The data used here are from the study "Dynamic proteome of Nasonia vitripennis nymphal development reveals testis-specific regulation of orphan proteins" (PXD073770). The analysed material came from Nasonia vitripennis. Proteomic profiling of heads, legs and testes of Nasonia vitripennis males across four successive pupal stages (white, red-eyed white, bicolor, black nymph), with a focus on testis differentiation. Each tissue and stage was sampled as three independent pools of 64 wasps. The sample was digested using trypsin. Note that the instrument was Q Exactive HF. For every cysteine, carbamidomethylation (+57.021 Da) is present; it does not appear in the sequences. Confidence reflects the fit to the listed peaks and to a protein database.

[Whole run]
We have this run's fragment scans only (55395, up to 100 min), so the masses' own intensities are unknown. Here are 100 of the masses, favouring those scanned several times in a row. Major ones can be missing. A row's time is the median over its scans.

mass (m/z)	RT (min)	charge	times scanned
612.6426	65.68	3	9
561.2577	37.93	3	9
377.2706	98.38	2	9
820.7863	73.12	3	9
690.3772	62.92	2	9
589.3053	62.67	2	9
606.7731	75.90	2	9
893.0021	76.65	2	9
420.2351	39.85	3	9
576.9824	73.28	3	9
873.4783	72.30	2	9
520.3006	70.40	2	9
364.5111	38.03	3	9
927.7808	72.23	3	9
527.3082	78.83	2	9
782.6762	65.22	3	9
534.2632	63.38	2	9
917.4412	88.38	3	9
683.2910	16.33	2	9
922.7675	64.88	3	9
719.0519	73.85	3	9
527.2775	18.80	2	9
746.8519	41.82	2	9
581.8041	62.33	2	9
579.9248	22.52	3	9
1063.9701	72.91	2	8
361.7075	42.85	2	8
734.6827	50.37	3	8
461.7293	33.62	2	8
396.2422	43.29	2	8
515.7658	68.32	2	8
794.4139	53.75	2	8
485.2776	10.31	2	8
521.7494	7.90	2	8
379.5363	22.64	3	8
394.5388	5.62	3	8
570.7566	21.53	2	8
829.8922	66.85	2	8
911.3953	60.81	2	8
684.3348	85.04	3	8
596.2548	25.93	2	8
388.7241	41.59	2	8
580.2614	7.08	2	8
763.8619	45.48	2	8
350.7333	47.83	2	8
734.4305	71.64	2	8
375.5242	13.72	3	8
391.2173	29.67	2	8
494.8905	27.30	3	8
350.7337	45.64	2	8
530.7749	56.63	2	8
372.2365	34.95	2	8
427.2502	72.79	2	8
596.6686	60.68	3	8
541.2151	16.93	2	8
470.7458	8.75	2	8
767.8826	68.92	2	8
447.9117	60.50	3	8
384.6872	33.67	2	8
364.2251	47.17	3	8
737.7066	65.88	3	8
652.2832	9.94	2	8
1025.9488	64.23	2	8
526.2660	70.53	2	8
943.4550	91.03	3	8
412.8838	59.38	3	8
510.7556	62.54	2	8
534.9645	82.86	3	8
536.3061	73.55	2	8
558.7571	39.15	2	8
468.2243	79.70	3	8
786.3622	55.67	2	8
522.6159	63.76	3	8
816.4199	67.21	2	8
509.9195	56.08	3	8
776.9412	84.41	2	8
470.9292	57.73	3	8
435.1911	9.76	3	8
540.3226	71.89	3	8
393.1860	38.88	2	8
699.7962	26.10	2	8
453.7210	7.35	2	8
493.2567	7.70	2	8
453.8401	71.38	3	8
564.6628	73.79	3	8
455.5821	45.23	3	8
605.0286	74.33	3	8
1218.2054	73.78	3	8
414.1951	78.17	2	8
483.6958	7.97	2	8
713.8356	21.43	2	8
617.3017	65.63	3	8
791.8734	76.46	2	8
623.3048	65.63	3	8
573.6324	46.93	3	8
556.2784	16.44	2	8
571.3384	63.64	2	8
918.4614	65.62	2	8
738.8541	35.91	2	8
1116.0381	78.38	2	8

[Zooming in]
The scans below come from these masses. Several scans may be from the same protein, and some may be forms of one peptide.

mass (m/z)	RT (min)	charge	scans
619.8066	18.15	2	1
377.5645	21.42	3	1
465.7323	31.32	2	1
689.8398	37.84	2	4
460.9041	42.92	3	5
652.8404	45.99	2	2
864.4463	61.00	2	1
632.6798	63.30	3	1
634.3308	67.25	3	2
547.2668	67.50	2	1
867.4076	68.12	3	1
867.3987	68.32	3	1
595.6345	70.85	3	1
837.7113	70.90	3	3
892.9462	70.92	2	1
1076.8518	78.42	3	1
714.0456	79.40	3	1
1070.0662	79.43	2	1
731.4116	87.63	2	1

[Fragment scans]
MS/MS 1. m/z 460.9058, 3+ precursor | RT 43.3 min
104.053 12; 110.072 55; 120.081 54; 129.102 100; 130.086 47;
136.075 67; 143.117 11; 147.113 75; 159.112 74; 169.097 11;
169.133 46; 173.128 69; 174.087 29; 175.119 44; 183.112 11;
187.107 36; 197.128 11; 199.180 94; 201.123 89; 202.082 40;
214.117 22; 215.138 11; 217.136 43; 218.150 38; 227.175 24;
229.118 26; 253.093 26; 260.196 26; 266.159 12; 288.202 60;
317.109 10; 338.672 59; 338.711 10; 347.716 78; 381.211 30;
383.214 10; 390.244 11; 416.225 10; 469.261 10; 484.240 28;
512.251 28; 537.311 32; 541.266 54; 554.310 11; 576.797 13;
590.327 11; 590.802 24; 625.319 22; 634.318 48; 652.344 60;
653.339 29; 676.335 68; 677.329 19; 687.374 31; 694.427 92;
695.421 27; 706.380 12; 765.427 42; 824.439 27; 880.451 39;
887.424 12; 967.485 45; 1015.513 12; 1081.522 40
Top hit: LSVNSDIDFSKR
P(correct): 90%
From: Large ribosomal subunit protein eL22 (100115956, A0A7M7LL95)
Identified fragments:
y1 +R: 175.119
y3 +SK: 390.244
y4 +F: 537.311
y5 +D: 652.344
y6 +I: 765.427
y6(2+): 383.214
y7 +D: 880.451
y8 +S: 967.485
y8(2+): 484.240
y9 +N: 1081.522
y9(2+): 541.266
y10(2+) +V: 590.802
y11(2+) +S: 634.318
b2 +LS: 201.123
y11-H2O(2+): 625.319
b2-H2O: 183.112
a2: 173.128
internal NSD: 317.109
immonium F: 120.081

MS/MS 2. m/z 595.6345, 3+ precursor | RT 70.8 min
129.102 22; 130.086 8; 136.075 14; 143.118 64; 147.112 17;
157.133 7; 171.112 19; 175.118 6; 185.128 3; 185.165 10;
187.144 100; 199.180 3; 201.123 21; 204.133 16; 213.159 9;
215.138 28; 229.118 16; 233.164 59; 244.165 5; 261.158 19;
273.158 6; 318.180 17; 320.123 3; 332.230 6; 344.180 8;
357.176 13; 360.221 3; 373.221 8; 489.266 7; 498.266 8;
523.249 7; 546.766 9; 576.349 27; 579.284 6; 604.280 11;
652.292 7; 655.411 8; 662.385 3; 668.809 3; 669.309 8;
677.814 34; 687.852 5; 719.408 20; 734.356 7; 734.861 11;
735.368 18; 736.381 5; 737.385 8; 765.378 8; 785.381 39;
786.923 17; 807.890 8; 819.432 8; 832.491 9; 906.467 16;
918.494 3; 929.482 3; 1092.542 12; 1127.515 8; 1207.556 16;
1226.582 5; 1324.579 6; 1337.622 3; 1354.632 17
Top hit: GIFIFDGESNEPFKGK
P(correct): 99%
From: P-type domain-containing protein (A0A7M7TAM9)
Identified fragments:
y1 +K: 147.112
y2 +G: 204.133
y3 +K: 332.230
y5 +PF: 576.349
y7 +NE: 819.432
y8 +S: 906.467
y10(2+) +GE: 546.766
y11 +D: 1207.556
y11(2+): 604.280
y12 +F: 1354.632
y12(2+): 677.814
y13(2+) +I: 734.356
y14(2+) +F: 807.890
b2 +GI: 171.112
b3 +F: 318.180
y1-H2O: 129.102
y1-NH3: 130.086
y12-H2O(2+): 668.809
y12-NH3(2+): 669.309
a2: 143.118
internal FDG: 320.123
internal PFK: 373.221
y13(2+) 13C: 734.861
y13(2+) 13C2: 735.368

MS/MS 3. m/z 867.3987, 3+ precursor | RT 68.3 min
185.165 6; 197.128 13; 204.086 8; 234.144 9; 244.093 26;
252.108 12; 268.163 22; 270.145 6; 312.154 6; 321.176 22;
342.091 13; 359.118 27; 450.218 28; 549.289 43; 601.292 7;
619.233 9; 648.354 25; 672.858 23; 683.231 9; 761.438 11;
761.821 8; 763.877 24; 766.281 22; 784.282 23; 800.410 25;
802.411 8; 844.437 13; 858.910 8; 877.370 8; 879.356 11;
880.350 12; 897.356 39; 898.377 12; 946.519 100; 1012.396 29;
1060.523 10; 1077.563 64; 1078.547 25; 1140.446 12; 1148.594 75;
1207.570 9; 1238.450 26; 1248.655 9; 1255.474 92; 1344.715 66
Top hit: NHNSDDTIDQDPVAMGQLVVESSK via the M+1 peak
P(correct): 90%
From: P-type domain-containing protein (A0A7M7TAM9)
Identified fragments:
y2 +SK: 234.144
y3 +S: 321.176
y4 +E: 450.218
y5 +V: 549.289
y6 +V: 648.354
y7 +L: 761.438
y9 +GQ: 946.519
y10 +M: 1077.563
y11 +A: 1148.594
y13 +PV: 1344.715
y13(2+): 672.858
b2 +NH: 252.108
b6: 683.231
b7 +T: 784.282
b9 +ID: 1012.396
b10 +Q: 1140.446
b11 +D: 1255.474
b14(2+) +PVA: 761.821
y10-NH3: 1060.523
b7-H2O: 766.281
b8-H2O: 879.356
b8-NH3: 880.350
b11-NH3: 1238.450
b11-H2O(2+): 619.233
internal PV: 197.128
internal DQ: 244.093
internal PVA: 268.163
internal DPV: 312.154
internal DQD: 359.118

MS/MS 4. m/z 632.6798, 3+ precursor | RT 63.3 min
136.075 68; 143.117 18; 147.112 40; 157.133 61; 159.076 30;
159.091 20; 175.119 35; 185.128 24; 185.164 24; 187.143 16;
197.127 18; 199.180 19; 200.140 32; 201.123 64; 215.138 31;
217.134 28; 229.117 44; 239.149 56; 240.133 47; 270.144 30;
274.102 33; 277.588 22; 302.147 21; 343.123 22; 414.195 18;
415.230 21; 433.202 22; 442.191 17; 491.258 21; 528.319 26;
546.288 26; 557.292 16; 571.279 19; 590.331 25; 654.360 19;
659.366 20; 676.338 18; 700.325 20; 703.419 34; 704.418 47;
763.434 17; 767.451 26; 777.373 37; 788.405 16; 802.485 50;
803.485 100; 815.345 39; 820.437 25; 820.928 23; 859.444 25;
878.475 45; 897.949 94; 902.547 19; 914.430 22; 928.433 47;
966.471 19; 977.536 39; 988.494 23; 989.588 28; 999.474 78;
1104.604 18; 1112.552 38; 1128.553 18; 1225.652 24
Top hit: QKPFGLLIALDEHESAK
P(correct): 99%
From: P-type domain-containing protein (A0A7M7TAM9)
Identified fragments:
y1 +K: 147.112
y5: 571.279
y6 +E: 700.325
y7 +D: 815.345
y8 +L: 928.433
y9 +A: 999.474
y10 +I: 1112.552
y11 +L: 1225.652
y15(2+): 820.437
y2-H2O: 200.140
y2-NH3: 201.123
b2-H2O: 239.149
b2-NH3: 240.133
b6-NH3: 654.360
b7-NH3: 767.451
b11-NH3(2+): 590.331
internal PFG: 302.147
internal PFGL: 415.230
internal PFGLL: 528.319

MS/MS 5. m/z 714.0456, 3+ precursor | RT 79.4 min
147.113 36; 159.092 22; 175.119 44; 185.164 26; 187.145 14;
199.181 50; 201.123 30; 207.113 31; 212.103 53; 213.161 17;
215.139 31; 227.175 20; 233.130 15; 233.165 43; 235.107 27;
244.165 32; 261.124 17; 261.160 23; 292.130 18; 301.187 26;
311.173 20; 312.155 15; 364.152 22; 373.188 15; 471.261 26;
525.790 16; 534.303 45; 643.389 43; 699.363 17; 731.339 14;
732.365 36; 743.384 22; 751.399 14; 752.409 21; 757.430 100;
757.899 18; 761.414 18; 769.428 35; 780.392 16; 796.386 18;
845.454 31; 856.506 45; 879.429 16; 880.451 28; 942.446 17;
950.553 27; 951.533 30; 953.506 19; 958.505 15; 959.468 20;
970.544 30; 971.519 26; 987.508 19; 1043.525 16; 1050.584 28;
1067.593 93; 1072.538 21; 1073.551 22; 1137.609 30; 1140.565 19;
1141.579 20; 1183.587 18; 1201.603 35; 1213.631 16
Top hit: ATSLDNPPYLPNVNGNLLAR via the M+1 peak
P(correct): 90%
From: P-type domain-containing protein (A0A7M7TAM9)
Identified fragments:
y1 +R: 175.119
y6: 643.389
y7 +N: 757.430
y8 +V: 856.506
y9 +N: 970.544
y10 +P: 1067.593
y10(2+): 534.303
y14(2+): 769.428
b8: 796.386
b10 +YL: 1072.538
y10-NH3(2+): 525.790
internal PNV: 311.173
internal PPYL: 471.261
b10 13C: 1073.551

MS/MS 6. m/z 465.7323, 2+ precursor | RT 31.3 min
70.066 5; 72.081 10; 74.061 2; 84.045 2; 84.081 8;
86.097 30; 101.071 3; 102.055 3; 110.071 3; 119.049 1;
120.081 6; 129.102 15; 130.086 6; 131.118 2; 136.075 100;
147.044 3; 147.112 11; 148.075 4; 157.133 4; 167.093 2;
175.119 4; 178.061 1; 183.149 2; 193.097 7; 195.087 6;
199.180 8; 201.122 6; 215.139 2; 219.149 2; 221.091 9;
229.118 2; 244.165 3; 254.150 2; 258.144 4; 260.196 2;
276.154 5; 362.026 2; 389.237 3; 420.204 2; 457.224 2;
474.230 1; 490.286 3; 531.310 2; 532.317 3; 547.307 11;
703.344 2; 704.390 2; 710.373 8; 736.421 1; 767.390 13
Top hit: YGYGTLEK
P(correct): 99%
From: P-type domain-containing protein (A0A7M7TAM9)
Identified fragments:
y1 +K: 147.112
y2 +E: 276.154
y3 +L: 389.237
y4 +T: 490.286
y5 +G: 547.307
y6 +Y: 710.373
y7 +G: 767.390
b2 +YG: 221.091
y1-H2O: 129.102
y1-NH3: 130.086
y2-H2O: 258.144
a2: 193.097
internal TL: 215.139
immonium T: 74.061
immonium E-H2O: 84.045
immonium K-NH3: 84.081
immonium L/I: 86.097
immonium E: 102.055
immonium Y: 136.075

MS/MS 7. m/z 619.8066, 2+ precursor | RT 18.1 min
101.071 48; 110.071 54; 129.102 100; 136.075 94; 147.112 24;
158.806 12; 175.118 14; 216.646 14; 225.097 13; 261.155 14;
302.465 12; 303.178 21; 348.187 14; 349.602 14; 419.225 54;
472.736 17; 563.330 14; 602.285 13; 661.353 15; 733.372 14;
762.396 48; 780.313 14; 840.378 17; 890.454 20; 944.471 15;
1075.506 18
Top hit: YGQQTEIASNK
P(correct): 99%
From: Ketoreductase domain-containing protein (100119786, A0A7M7G4X4)
Identified fragments:
y1 +K: 147.112
y2 +N: 261.155
y3 +S: 348.187
y4 +A: 419.225
y6 +EI: 661.353
y7 +T: 762.396
y8 +Q: 890.454
y1-H2O: 129.102
immonium Q: 101.071
immonium Y: 136.075

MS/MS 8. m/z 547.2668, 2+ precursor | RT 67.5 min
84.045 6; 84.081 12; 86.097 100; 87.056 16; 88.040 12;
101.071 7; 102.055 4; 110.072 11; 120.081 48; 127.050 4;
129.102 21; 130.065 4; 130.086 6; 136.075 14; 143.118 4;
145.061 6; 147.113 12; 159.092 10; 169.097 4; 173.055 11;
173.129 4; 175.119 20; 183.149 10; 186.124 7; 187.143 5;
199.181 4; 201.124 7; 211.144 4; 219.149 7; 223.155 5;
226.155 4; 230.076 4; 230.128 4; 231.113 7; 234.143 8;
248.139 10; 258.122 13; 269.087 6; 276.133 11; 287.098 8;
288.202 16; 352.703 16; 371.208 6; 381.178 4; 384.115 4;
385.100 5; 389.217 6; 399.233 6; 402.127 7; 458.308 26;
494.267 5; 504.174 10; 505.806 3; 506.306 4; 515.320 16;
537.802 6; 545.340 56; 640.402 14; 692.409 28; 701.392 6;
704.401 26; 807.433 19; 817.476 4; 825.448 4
Top hit: DGNDFSGLLR
P(correct): 99%
From: P-type domain-containing protein (A0A7M7TAM9)
Identified fragments:
y1 +R: 175.119
y2 +L: 288.202
y4 +GL: 458.308
y5 +S: 545.340
y6 +F: 692.409
y7 +D: 807.433
b2 +DG: 173.055
b3 +N: 287.098
b4 +D: 402.127
b3-H2O: 269.087
b4-H2O: 384.115
b4-NH3: 385.100
a1: 88.040
a2: 145.061
internal ND: 230.076
immonium L/I: 86.097
immonium N: 87.056
immonium F: 120.081

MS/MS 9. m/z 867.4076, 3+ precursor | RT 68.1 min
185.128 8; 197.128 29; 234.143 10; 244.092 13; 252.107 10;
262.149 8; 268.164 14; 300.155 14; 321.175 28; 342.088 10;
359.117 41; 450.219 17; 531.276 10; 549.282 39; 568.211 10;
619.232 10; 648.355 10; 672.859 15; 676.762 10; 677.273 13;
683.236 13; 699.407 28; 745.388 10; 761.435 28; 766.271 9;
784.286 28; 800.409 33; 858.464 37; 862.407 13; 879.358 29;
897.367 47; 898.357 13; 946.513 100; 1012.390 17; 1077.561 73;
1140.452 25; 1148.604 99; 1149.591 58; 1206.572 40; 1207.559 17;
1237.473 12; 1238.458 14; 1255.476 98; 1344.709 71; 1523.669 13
Top hit: NHNSDDTIDQDPVAMGQLVVESSK via the M+1 peak
P(correct): 99%
From: P-type domain-containing protein (A0A7M7TAM9)
Identified fragments:
y2 +SK: 234.143
y3 +S: 321.175
y4 +E: 450.219
y5 +V: 549.282
y6 +V: 648.355
y7 +L: 761.435
y9 +GQ: 946.513
y10 +M: 1077.561
y11 +A: 1148.604
y13 +PV: 1344.709
y13(2+): 672.859
b2 +NH: 252.107
b5 +NSD: 568.211
b6 +D: 683.236
b7 +T: 784.286
b8 +I: 897.367
b9 +D: 1012.390
b10 +Q: 1140.452
b11 +D: 1255.476
b12(2+) +P: 676.762
y5-H2O: 531.276
b7-H2O: 766.271
b8-H2O: 879.358
b11-H2O: 1237.473
b11-NH3: 1238.458
b11-H2O(2+): 619.232
internal PV: 197.128
internal DQ: 244.092
internal PVA: 268.164
internal DQD: 359.117

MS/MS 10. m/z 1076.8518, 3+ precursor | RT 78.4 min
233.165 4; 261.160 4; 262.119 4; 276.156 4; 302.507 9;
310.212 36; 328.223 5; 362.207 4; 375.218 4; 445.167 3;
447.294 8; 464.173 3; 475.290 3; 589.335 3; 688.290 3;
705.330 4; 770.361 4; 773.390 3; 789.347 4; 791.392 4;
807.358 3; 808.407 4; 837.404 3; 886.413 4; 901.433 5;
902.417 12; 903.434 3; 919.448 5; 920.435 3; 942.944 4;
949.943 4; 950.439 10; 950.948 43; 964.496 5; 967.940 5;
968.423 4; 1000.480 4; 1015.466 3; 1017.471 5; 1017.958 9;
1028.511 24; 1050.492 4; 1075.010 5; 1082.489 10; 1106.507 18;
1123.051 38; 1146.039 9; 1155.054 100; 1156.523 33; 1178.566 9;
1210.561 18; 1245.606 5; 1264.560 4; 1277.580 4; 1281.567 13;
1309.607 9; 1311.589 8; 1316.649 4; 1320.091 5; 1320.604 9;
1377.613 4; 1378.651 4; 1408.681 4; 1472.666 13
Top hit: LTLFNSDQPPTENANLYGSHPFYM(+15.99)VVEK via the M+1 peak
P(correct): 90%
From: P-type domain-containing protein (A0A7M7TAM9)
Identified fragments:
y2 +EK: 276.156
y3 +V: 375.218
y8: 1028.511
y11 +GSH: 1309.607
y12 +Y: 1472.666
y16(2+): 942.944
y19(2+) +PTE: 1106.507
y20(2+) +P: 1155.054
y23(2+) +SDQ: 1320.091
b3 +LTL: 328.223
b4 +F: 475.290
b5 +N: 589.335
b7 +SD: 791.392
b8 +Q: 919.448
b24(2+): 1377.613
y12-CH4SO: 1408.681
y20-CH4SO(2+): 1123.051
y20-H2O(2+): 1146.039
y21-NH3(2+): 1210.561
y23-NH3(2+): 1311.589
b3-H2O: 310.212
b7-H2O: 773.390
b8-H2O: 901.433
b8-NH3: 902.417
a4: 447.294
internal LF-CO: 233.165
internal LF: 261.160
internal FN: 262.119
internal TLF: 362.207
internal NSDQ: 445.167
internal FNSD: 464.173

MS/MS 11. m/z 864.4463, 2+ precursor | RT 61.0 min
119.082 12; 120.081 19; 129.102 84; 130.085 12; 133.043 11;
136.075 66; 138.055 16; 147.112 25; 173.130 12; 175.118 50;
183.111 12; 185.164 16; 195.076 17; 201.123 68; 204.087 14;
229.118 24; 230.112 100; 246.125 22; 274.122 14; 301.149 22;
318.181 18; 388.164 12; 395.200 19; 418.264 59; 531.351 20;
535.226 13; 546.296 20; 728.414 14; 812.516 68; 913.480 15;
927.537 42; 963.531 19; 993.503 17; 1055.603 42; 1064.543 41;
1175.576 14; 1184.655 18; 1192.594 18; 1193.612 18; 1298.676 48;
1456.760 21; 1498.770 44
Top hit: TQAENEQDPLAISALK
P(correct): 99%
From: Peroxisome receptor 1 (A0A7M7GGU4)
Identified fragments:
y1 +K: 147.112
y4 +SAL: 418.264
y5 +I: 531.351
y8 +PLA: 812.516
y9 +D: 927.537
y10 +Q: 1055.603
y11 +E: 1184.655
y12 +N: 1298.676
y14 +AE: 1498.770
b2 +TQ: 230.112
b3 +A: 301.149
y1-H2O: 129.102
y1-NH3: 130.085
internal IS-H2O: 183.111
internal IS: 201.123

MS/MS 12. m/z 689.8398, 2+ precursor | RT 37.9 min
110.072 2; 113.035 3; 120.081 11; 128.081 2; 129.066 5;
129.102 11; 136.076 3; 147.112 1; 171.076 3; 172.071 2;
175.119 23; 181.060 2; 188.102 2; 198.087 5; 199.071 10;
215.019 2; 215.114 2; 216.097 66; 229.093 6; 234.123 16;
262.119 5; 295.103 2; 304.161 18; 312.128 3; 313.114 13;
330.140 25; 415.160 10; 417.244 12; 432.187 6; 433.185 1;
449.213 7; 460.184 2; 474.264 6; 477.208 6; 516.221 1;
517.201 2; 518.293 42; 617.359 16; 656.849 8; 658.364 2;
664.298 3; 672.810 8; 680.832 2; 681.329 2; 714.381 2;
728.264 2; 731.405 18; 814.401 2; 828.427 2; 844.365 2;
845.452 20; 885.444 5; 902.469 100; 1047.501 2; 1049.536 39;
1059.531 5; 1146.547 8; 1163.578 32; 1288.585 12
Top hit: TNNFGNNVTIER
P(correct): 99%
From: Large ribosomal subunit protein eL22 (100115956, A0A7M7LL95)
Identified fragments:
y1 +R: 175.119
y2 +E: 304.161
y3 +I: 417.244
y4 +T: 518.293
y5 +V: 617.359
y6 +N: 731.405
y7 +N: 845.452
y8 +G: 902.469
y9 +F: 1049.536
y10 +N: 1163.578
b2 +TN: 216.097
b3 +N: 330.140
b4 +F: 477.208
y6-NH3: 714.381
y7-NH3: 828.427
y8-NH3: 885.444
y10-NH3: 1146.547
b2-H2O: 198.087
b2-NH3: 199.071
b3-H2O: 312.128
b3-NH3: 313.114
b4-NH3: 460.184
b5-H2O: 516.221
b5-NH3: 517.201
b8-NH3: 844.365
a2: 188.102
a4: 449.213
p-H2O(2+): 680.832
p-NH3(2+): 681.329
internal GN: 172.071
internal NN: 229.093
internal NF-CO: 234.123
internal NF: 262.119
internal NNFG: 433.185
immonium F: 120.081

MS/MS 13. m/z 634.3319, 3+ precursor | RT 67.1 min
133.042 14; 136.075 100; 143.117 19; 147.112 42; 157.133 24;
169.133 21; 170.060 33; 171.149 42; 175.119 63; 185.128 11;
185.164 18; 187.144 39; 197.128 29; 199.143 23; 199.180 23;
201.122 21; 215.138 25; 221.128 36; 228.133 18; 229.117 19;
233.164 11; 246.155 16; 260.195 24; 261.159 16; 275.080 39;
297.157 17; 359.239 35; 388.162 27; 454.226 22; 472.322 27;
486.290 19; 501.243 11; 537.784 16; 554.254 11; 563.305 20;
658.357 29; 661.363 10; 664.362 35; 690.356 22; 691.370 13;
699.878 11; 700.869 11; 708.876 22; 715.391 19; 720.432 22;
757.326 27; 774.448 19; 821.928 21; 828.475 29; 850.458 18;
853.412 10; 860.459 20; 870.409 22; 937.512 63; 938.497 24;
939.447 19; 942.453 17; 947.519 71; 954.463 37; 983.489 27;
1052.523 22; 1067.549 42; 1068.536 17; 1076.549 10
Top hit: GGCIIPVQEPSVTTSLSR
P(correct): 99%
From: P-type domain-containing protein (A0A7M7TAM9)
Identified fragments:
y1 +R: 175.119
y5: 563.305
y6 +T: 664.362
y8 +SV: 850.458
y9 +P: 947.519
y10 +E: 1076.549
y13(2+) +PVQ: 700.869
b3 +GGC: 275.080
b4 +I: 388.162
b5 +I: 501.243
b9: 954.463
internal PVQE: 454.226
immonium C(cam): 133.042
Likely interfering peptide: RVYEILYHLTQPEIK [z=3] - y1 147.112, y2 260.195, y4 486.290, b5 661.363, y6 715.391, b6 774.448, y7 828.475, b7 937.512

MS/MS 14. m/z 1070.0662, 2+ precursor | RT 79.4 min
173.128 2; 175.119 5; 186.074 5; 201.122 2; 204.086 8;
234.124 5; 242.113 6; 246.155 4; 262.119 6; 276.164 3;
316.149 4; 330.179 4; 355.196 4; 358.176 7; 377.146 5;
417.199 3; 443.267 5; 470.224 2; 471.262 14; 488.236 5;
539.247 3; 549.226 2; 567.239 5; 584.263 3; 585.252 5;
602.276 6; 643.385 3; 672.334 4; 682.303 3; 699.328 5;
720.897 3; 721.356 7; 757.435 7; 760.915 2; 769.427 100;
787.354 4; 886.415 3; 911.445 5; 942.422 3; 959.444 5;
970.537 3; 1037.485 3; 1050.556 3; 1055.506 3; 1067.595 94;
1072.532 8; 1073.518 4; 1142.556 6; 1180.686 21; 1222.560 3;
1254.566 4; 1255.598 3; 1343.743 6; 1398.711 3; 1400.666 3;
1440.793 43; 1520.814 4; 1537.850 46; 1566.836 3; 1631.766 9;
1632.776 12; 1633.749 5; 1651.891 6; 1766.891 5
Top hit: ATSLDNPPYLPNVNGNLLAR
P(correct): 99%
From: P-type domain-containing protein (A0A7M7TAM9)
Identified fragments:
y1 +R: 175.119
y2 +A: 246.155
y6: 643.385
y7 +N: 757.435
y9 +NV: 970.537
y10 +P: 1067.595
y11 +L: 1180.686
y12 +Y: 1343.743
y13 +P: 1440.793
y13(2+): 720.897
y14 +P: 1537.850
y14(2+): 769.427
y15 +N: 1651.891
y16 +D: 1766.891
b5: 488.236
b6 +N: 602.276
b7 +P: 699.328
b9 +PY: 959.444
b10 +L: 1072.532
y10-NH3: 1050.556
y14-NH3: 1520.814
y14-NH3(2+): 760.915
b3-H2O: 242.113
b4-H2O: 355.196
b5-H2O: 470.224
b6-H2O: 584.263
b6-NH3: 585.252
b7-NH3: 682.303
b9-NH3: 942.422
b10-NH3: 1055.506
internal SL-CO: 173.128
internal SL: 201.122
internal SLD: 316.149
internal PPY: 358.176
internal TSLD: 417.199
internal PPYL: 471.262

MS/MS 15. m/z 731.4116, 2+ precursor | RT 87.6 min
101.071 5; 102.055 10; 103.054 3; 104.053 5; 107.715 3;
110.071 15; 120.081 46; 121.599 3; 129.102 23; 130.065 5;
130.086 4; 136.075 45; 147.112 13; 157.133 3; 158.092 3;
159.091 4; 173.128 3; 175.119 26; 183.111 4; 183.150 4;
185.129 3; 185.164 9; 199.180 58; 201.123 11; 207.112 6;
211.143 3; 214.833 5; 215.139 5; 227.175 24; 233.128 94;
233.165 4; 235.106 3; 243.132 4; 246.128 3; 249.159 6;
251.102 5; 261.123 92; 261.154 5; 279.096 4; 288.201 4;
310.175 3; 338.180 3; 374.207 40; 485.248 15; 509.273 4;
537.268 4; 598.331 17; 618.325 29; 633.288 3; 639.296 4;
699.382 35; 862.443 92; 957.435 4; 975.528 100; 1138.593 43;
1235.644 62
Top hit: LLPYLYTLFYR
P(correct): 99%
From: P-type domain-containing protein (A0A7M7TAM9)
Identified fragments:
y1 +R: 175.119
y2 +Y: 338.180
y3 +F: 485.248
y4 +L: 598.331
y5 +T: 699.382
y6 +Y: 862.443
y7 +L: 975.528
y8 +Y: 1138.593
y9 +P: 1235.644
y9(2+): 618.325
b2 +LL: 227.175
y1-NH3: 158.092
a2: 199.180
internal LP-CO: 183.150
internal LP: 211.143
internal TL: 215.139
internal PY-CO: 233.128
internal PY: 261.123
internal LPY: 374.207
internal PYLY: 537.268
immonium F: 120.081
immonium Y: 136.075

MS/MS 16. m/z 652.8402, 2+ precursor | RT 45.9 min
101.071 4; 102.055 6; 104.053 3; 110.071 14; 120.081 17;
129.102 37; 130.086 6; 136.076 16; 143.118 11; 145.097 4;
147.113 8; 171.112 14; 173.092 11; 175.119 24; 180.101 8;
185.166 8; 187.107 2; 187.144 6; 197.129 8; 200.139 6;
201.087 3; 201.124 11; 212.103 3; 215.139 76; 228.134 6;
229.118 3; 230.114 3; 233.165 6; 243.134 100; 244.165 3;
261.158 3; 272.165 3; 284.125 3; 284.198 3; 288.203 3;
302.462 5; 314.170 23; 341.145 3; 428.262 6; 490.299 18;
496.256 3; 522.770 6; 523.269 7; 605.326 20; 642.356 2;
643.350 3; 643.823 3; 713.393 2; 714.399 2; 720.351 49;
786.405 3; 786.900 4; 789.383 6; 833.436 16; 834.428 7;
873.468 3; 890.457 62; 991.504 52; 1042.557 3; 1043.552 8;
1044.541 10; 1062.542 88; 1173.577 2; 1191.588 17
Top hit: IEATGIDDTTLR
P(correct): 99%
From: P-type domain-containing protein (A0A7M7TAM9)
Identified fragments:
y1 +R: 175.119
y2 +L: 288.203
y4 +TT: 490.299
y5 +D: 605.326
y6 +D: 720.351
y7 +I: 833.436
y8 +G: 890.457
y9 +T: 991.504
y9(2+): 496.256
y10 +A: 1062.542
y11 +E: 1191.588
b2 +IE: 243.134
b3 +A: 314.170
y10-H2O: 1044.541
y10-H2O(2+): 522.770
y11-H2O: 1173.577
a2: 215.139
internal GI-CO: 143.118
internal AT-CO: 145.097
internal GI: 171.112
internal AT: 173.092
internal EA: 201.087
internal ID-CO: 201.124
internal ATG-H2O: 212.103
internal ID: 229.118
internal ATG: 230.114
immonium E: 102.055
y10-H2O(2+) 13C: 523.269

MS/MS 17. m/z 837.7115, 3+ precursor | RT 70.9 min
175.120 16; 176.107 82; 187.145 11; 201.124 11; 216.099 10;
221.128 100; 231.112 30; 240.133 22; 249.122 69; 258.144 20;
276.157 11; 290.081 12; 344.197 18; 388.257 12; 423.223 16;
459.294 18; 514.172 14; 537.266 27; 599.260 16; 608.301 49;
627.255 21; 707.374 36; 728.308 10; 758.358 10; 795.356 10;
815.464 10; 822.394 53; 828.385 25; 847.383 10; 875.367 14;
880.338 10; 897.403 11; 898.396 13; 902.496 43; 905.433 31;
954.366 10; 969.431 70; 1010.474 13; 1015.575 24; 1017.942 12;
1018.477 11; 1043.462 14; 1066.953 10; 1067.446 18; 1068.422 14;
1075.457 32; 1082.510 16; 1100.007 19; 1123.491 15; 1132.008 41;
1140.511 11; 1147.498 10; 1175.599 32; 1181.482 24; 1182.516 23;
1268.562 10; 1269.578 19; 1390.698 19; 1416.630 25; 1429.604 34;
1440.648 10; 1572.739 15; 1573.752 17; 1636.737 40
Top hit: FTIDCTHPVEDNIM(+15.99)DVANFEK
P(correct): 99%
From: Large ribosomal subunit protein eL22 (100115956, A0A7M7LL95)
Identified fragments:
y2 +EK: 276.157
y3 +F: 423.223
y4 +N: 537.266
y5 +A: 608.301
y6 +V: 707.374
y7 +D: 822.394
y8 +M(+15.99): 969.431
y9 +I: 1082.510
y12 +EDN: 1440.648
y14 +PV: 1636.737
y17(2+) +CTH: 1017.942
y18(2+) +D: 1075.457
y19(2+) +I: 1132.008
y20(2+) +T: 1182.516
b2 +FT: 249.122
b7: 875.367
b12: 1429.604
y2-H2O: 258.144
y8-CH4SO: 905.433
y14-CH4SO: 1572.739
y18-CH4SO(2+): 1043.462
y18-NH3(2+): 1066.953
y19-CH4SO(2+): 1100.007
y19-NH3(2+): 1123.491
b2-H2O: 231.112
b3-H2O: 344.197
a2: 221.128
internal DCTH: 514.172
y18-NH3(2+) 13C: 1067.446
y14-CH4SO 13C: 1573.752
Likely interfering peptide: AVLSQCISDLQALQK [z=2] - y3 388.257, y4 459.294, y7 815.464, y8 902.496, y9 1015.575, y10 1175.599, y12 1390.698

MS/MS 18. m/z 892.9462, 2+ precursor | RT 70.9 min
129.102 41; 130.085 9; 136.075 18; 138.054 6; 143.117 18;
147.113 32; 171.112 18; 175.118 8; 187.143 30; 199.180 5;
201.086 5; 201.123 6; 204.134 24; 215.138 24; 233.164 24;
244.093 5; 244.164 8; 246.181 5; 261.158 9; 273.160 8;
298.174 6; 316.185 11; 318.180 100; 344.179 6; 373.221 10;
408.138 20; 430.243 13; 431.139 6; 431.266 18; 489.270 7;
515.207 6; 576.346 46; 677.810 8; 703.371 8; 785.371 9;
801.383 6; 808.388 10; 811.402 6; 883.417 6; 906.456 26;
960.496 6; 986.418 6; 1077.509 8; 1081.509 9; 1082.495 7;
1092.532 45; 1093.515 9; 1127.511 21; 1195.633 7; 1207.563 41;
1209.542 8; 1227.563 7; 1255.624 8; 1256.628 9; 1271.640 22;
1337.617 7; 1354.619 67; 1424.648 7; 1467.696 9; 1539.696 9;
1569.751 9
The same neutral mass as scan 2, in a different charge state and at about the same time. Recurring here: that scan's b3, y1, y2, y5, y8, y11, y12 and y12(2+).
Top hit: GIFIFDGESNEPFKGK
P(correct): 99%
From: P-type domain-containing protein (A0A7M7TAM9)
Identified fragments:
y1 +K: 147.113
y2 +G: 204.134
y5 +PFK: 576.346
y8 +SNE: 906.456
y10 +GE: 1092.532
y11 +D: 1207.563
y12 +F: 1354.619
y12(2+): 677.810
y13 +I: 1467.696
b2 +GI: 171.112
b3 +F: 318.180
b4 +I: 431.266
b11: 1209.542
y1-H2O: 129.102
y1-NH3: 130.085
y12-NH3: 1337.617
a2: 143.117
internal IF-CO: 233.164
internal NE: 244.093
internal IF: 261.158
internal PFK: 373.221
internal PFKG: 430.243

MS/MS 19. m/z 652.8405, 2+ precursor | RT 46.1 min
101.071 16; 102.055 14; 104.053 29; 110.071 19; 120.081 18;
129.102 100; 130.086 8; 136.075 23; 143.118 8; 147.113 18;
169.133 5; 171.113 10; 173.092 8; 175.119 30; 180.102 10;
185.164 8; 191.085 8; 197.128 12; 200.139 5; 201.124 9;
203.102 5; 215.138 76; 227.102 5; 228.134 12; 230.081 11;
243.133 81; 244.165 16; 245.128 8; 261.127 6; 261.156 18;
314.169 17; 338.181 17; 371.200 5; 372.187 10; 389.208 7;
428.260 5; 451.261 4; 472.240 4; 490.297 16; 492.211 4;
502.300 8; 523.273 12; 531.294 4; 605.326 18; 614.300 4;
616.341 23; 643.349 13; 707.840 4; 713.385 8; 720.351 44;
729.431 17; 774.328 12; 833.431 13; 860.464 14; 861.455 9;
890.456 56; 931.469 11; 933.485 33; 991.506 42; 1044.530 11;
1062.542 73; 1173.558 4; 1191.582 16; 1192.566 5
The same precursor as scan 16 and at about the same time. Recurring here: scan 16's y4, y5, y6, y7, y8, y9, y10 and y11.
Top hit: IEATGIDDTTLR
P(correct): 99%
From: P-type domain-containing protein (A0A7M7TAM9)
Identified fragments:
y1 +R: 175.119
y4 +TTL: 490.297
y5 +D: 605.326
y6 +D: 720.351
y7 +I: 833.431
y8 +G: 890.456
y9 +T: 991.506
y10 +A: 1062.542
y11 +E: 1191.582
b2 +IE: 243.133
b3 +A: 314.169
b5 +TG: 472.240
y10-H2O: 1044.530
a2: 215.138
internal GI-CO: 143.118
internal GI: 171.113
internal AT: 173.092
internal TT: 203.102
immonium E: 102.055

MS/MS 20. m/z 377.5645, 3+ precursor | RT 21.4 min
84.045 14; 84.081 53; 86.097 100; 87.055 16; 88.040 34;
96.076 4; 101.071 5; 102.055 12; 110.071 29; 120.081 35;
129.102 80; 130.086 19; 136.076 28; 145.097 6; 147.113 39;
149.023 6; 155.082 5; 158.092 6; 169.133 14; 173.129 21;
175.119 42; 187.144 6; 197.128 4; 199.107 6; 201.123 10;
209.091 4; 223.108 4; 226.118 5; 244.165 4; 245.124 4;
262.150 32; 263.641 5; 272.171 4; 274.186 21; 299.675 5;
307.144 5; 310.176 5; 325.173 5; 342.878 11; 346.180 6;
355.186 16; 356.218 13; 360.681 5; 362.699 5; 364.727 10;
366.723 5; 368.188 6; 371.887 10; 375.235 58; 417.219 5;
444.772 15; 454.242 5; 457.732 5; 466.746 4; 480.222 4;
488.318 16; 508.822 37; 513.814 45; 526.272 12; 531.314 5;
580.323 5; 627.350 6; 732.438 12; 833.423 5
Top hit: NKRPFIISR
P(correct): 99%
From: P-type domain-containing protein (A0A7M7TAM9)
Identified fragments:
y1 +R: 175.119
y2 +S: 262.150
y3 +I: 375.235
y4 +I: 488.318
y6 +PF: 732.438
y6(2+): 366.723
y7(2+) +R: 444.772
y8(2+) +K: 508.822
y1-NH3: 158.092
y2-NH3: 245.124
b2-NH3: 226.118
a1: 87.055
p-NH3(3+): 371.887
immonium K-NH3: 84.081
immonium L/I: 86.097
immonium F: 120.081

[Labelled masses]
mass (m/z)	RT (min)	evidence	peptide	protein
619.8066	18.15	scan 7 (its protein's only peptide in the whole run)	YGQQTEIASNK	Ketoreductase domain-containing protein (A0A7M7G4X4) (rests on one peptide)
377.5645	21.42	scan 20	NKRPFIISR	P-type domain-containing protein (A0A7M7TAM9)
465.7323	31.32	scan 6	YGYGTLEK	P-type domain-containing protein (A0A7M7TAM9)
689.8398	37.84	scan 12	TNNFGNNVTIER	Large ribosomal subunit protein eL22 (A0A7M7LL95)
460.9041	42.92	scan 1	LSVNSDIDFSKR	Large ribosomal subunit protein eL22 (A0A7M7LL95)
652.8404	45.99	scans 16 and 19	IEATGIDDTTLR	P-type domain-containing protein (A0A7M7TAM9)
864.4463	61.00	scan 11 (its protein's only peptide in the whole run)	TQAENEQDPLAISALK	Peroxisome receptor 1 (A0A7M7GGU4) (rests on one peptide)
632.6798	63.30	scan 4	QKPFGLLIALDEHESAK	P-type domain-containing protein (A0A7M7TAM9)
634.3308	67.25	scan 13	GGCIIPVQEPSVTTSLSR	P-type domain-containing protein (A0A7M7TAM9)
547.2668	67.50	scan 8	DGNDFSGLLR	P-type domain-containing protein (A0A7M7TAM9)
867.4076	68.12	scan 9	NHNSDDTIDQDPVAMGQLVVESSK via the M+1 peak	P-type domain-containing protein (A0A7M7TAM9)
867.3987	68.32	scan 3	NHNSDDTIDQDPVAMGQLVVESSK via the M+1 peak	P-type domain-containing protein (A0A7M7TAM9)
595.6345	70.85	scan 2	GIFIFDGESNEPFKGK	P-type domain-containing protein (A0A7M7TAM9)
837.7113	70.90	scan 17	FTIDCTHPVEDNIM(+15.99)DVANFEK	Large ribosomal subunit protein eL22 (A0A7M7LL95)
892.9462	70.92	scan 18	GIFIFDGESNEPFKGK	P-type domain-containing protein (A0A7M7TAM9)
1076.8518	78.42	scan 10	LTLFNSDQPPTENANLYGSHPFYM(+15.99)VVEK via the M+1 peak	P-type domain-containing protein (A0A7M7TAM9)
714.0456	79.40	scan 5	ATSLDNPPYLPNVNGNLLAR via the M+1 peak	P-type domain-containing protein (A0A7M7TAM9)
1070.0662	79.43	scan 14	ATSLDNPPYLPNVNGNLLAR	P-type domain-containing protein (A0A7M7TAM9)
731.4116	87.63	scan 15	LLPYLYTLFYR	P-type domain-containing protein (A0A7M7TAM9)

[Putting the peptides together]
- Scans 1, 12 and 17: 3 peptides of Large ribosomal subunit protein eL22 (100115956, A0A7M7LL95). These scans cover residues 34-54, 66-77 and 82-93 of its 141 residues.
- Scans 2, 3, 4, 5, 6, 8, 9, 10, 13, 14, 15, 16, 18, 19 and 20: 11 peptides of P-type domain-containing protein (A0A7M7TAM9). These scans cover residues 228-237, 253-264, 365-392, 465-472, 554-569, 626-645, 683-691, 764-787, 796-806 and 894-928 of its 1088 residues.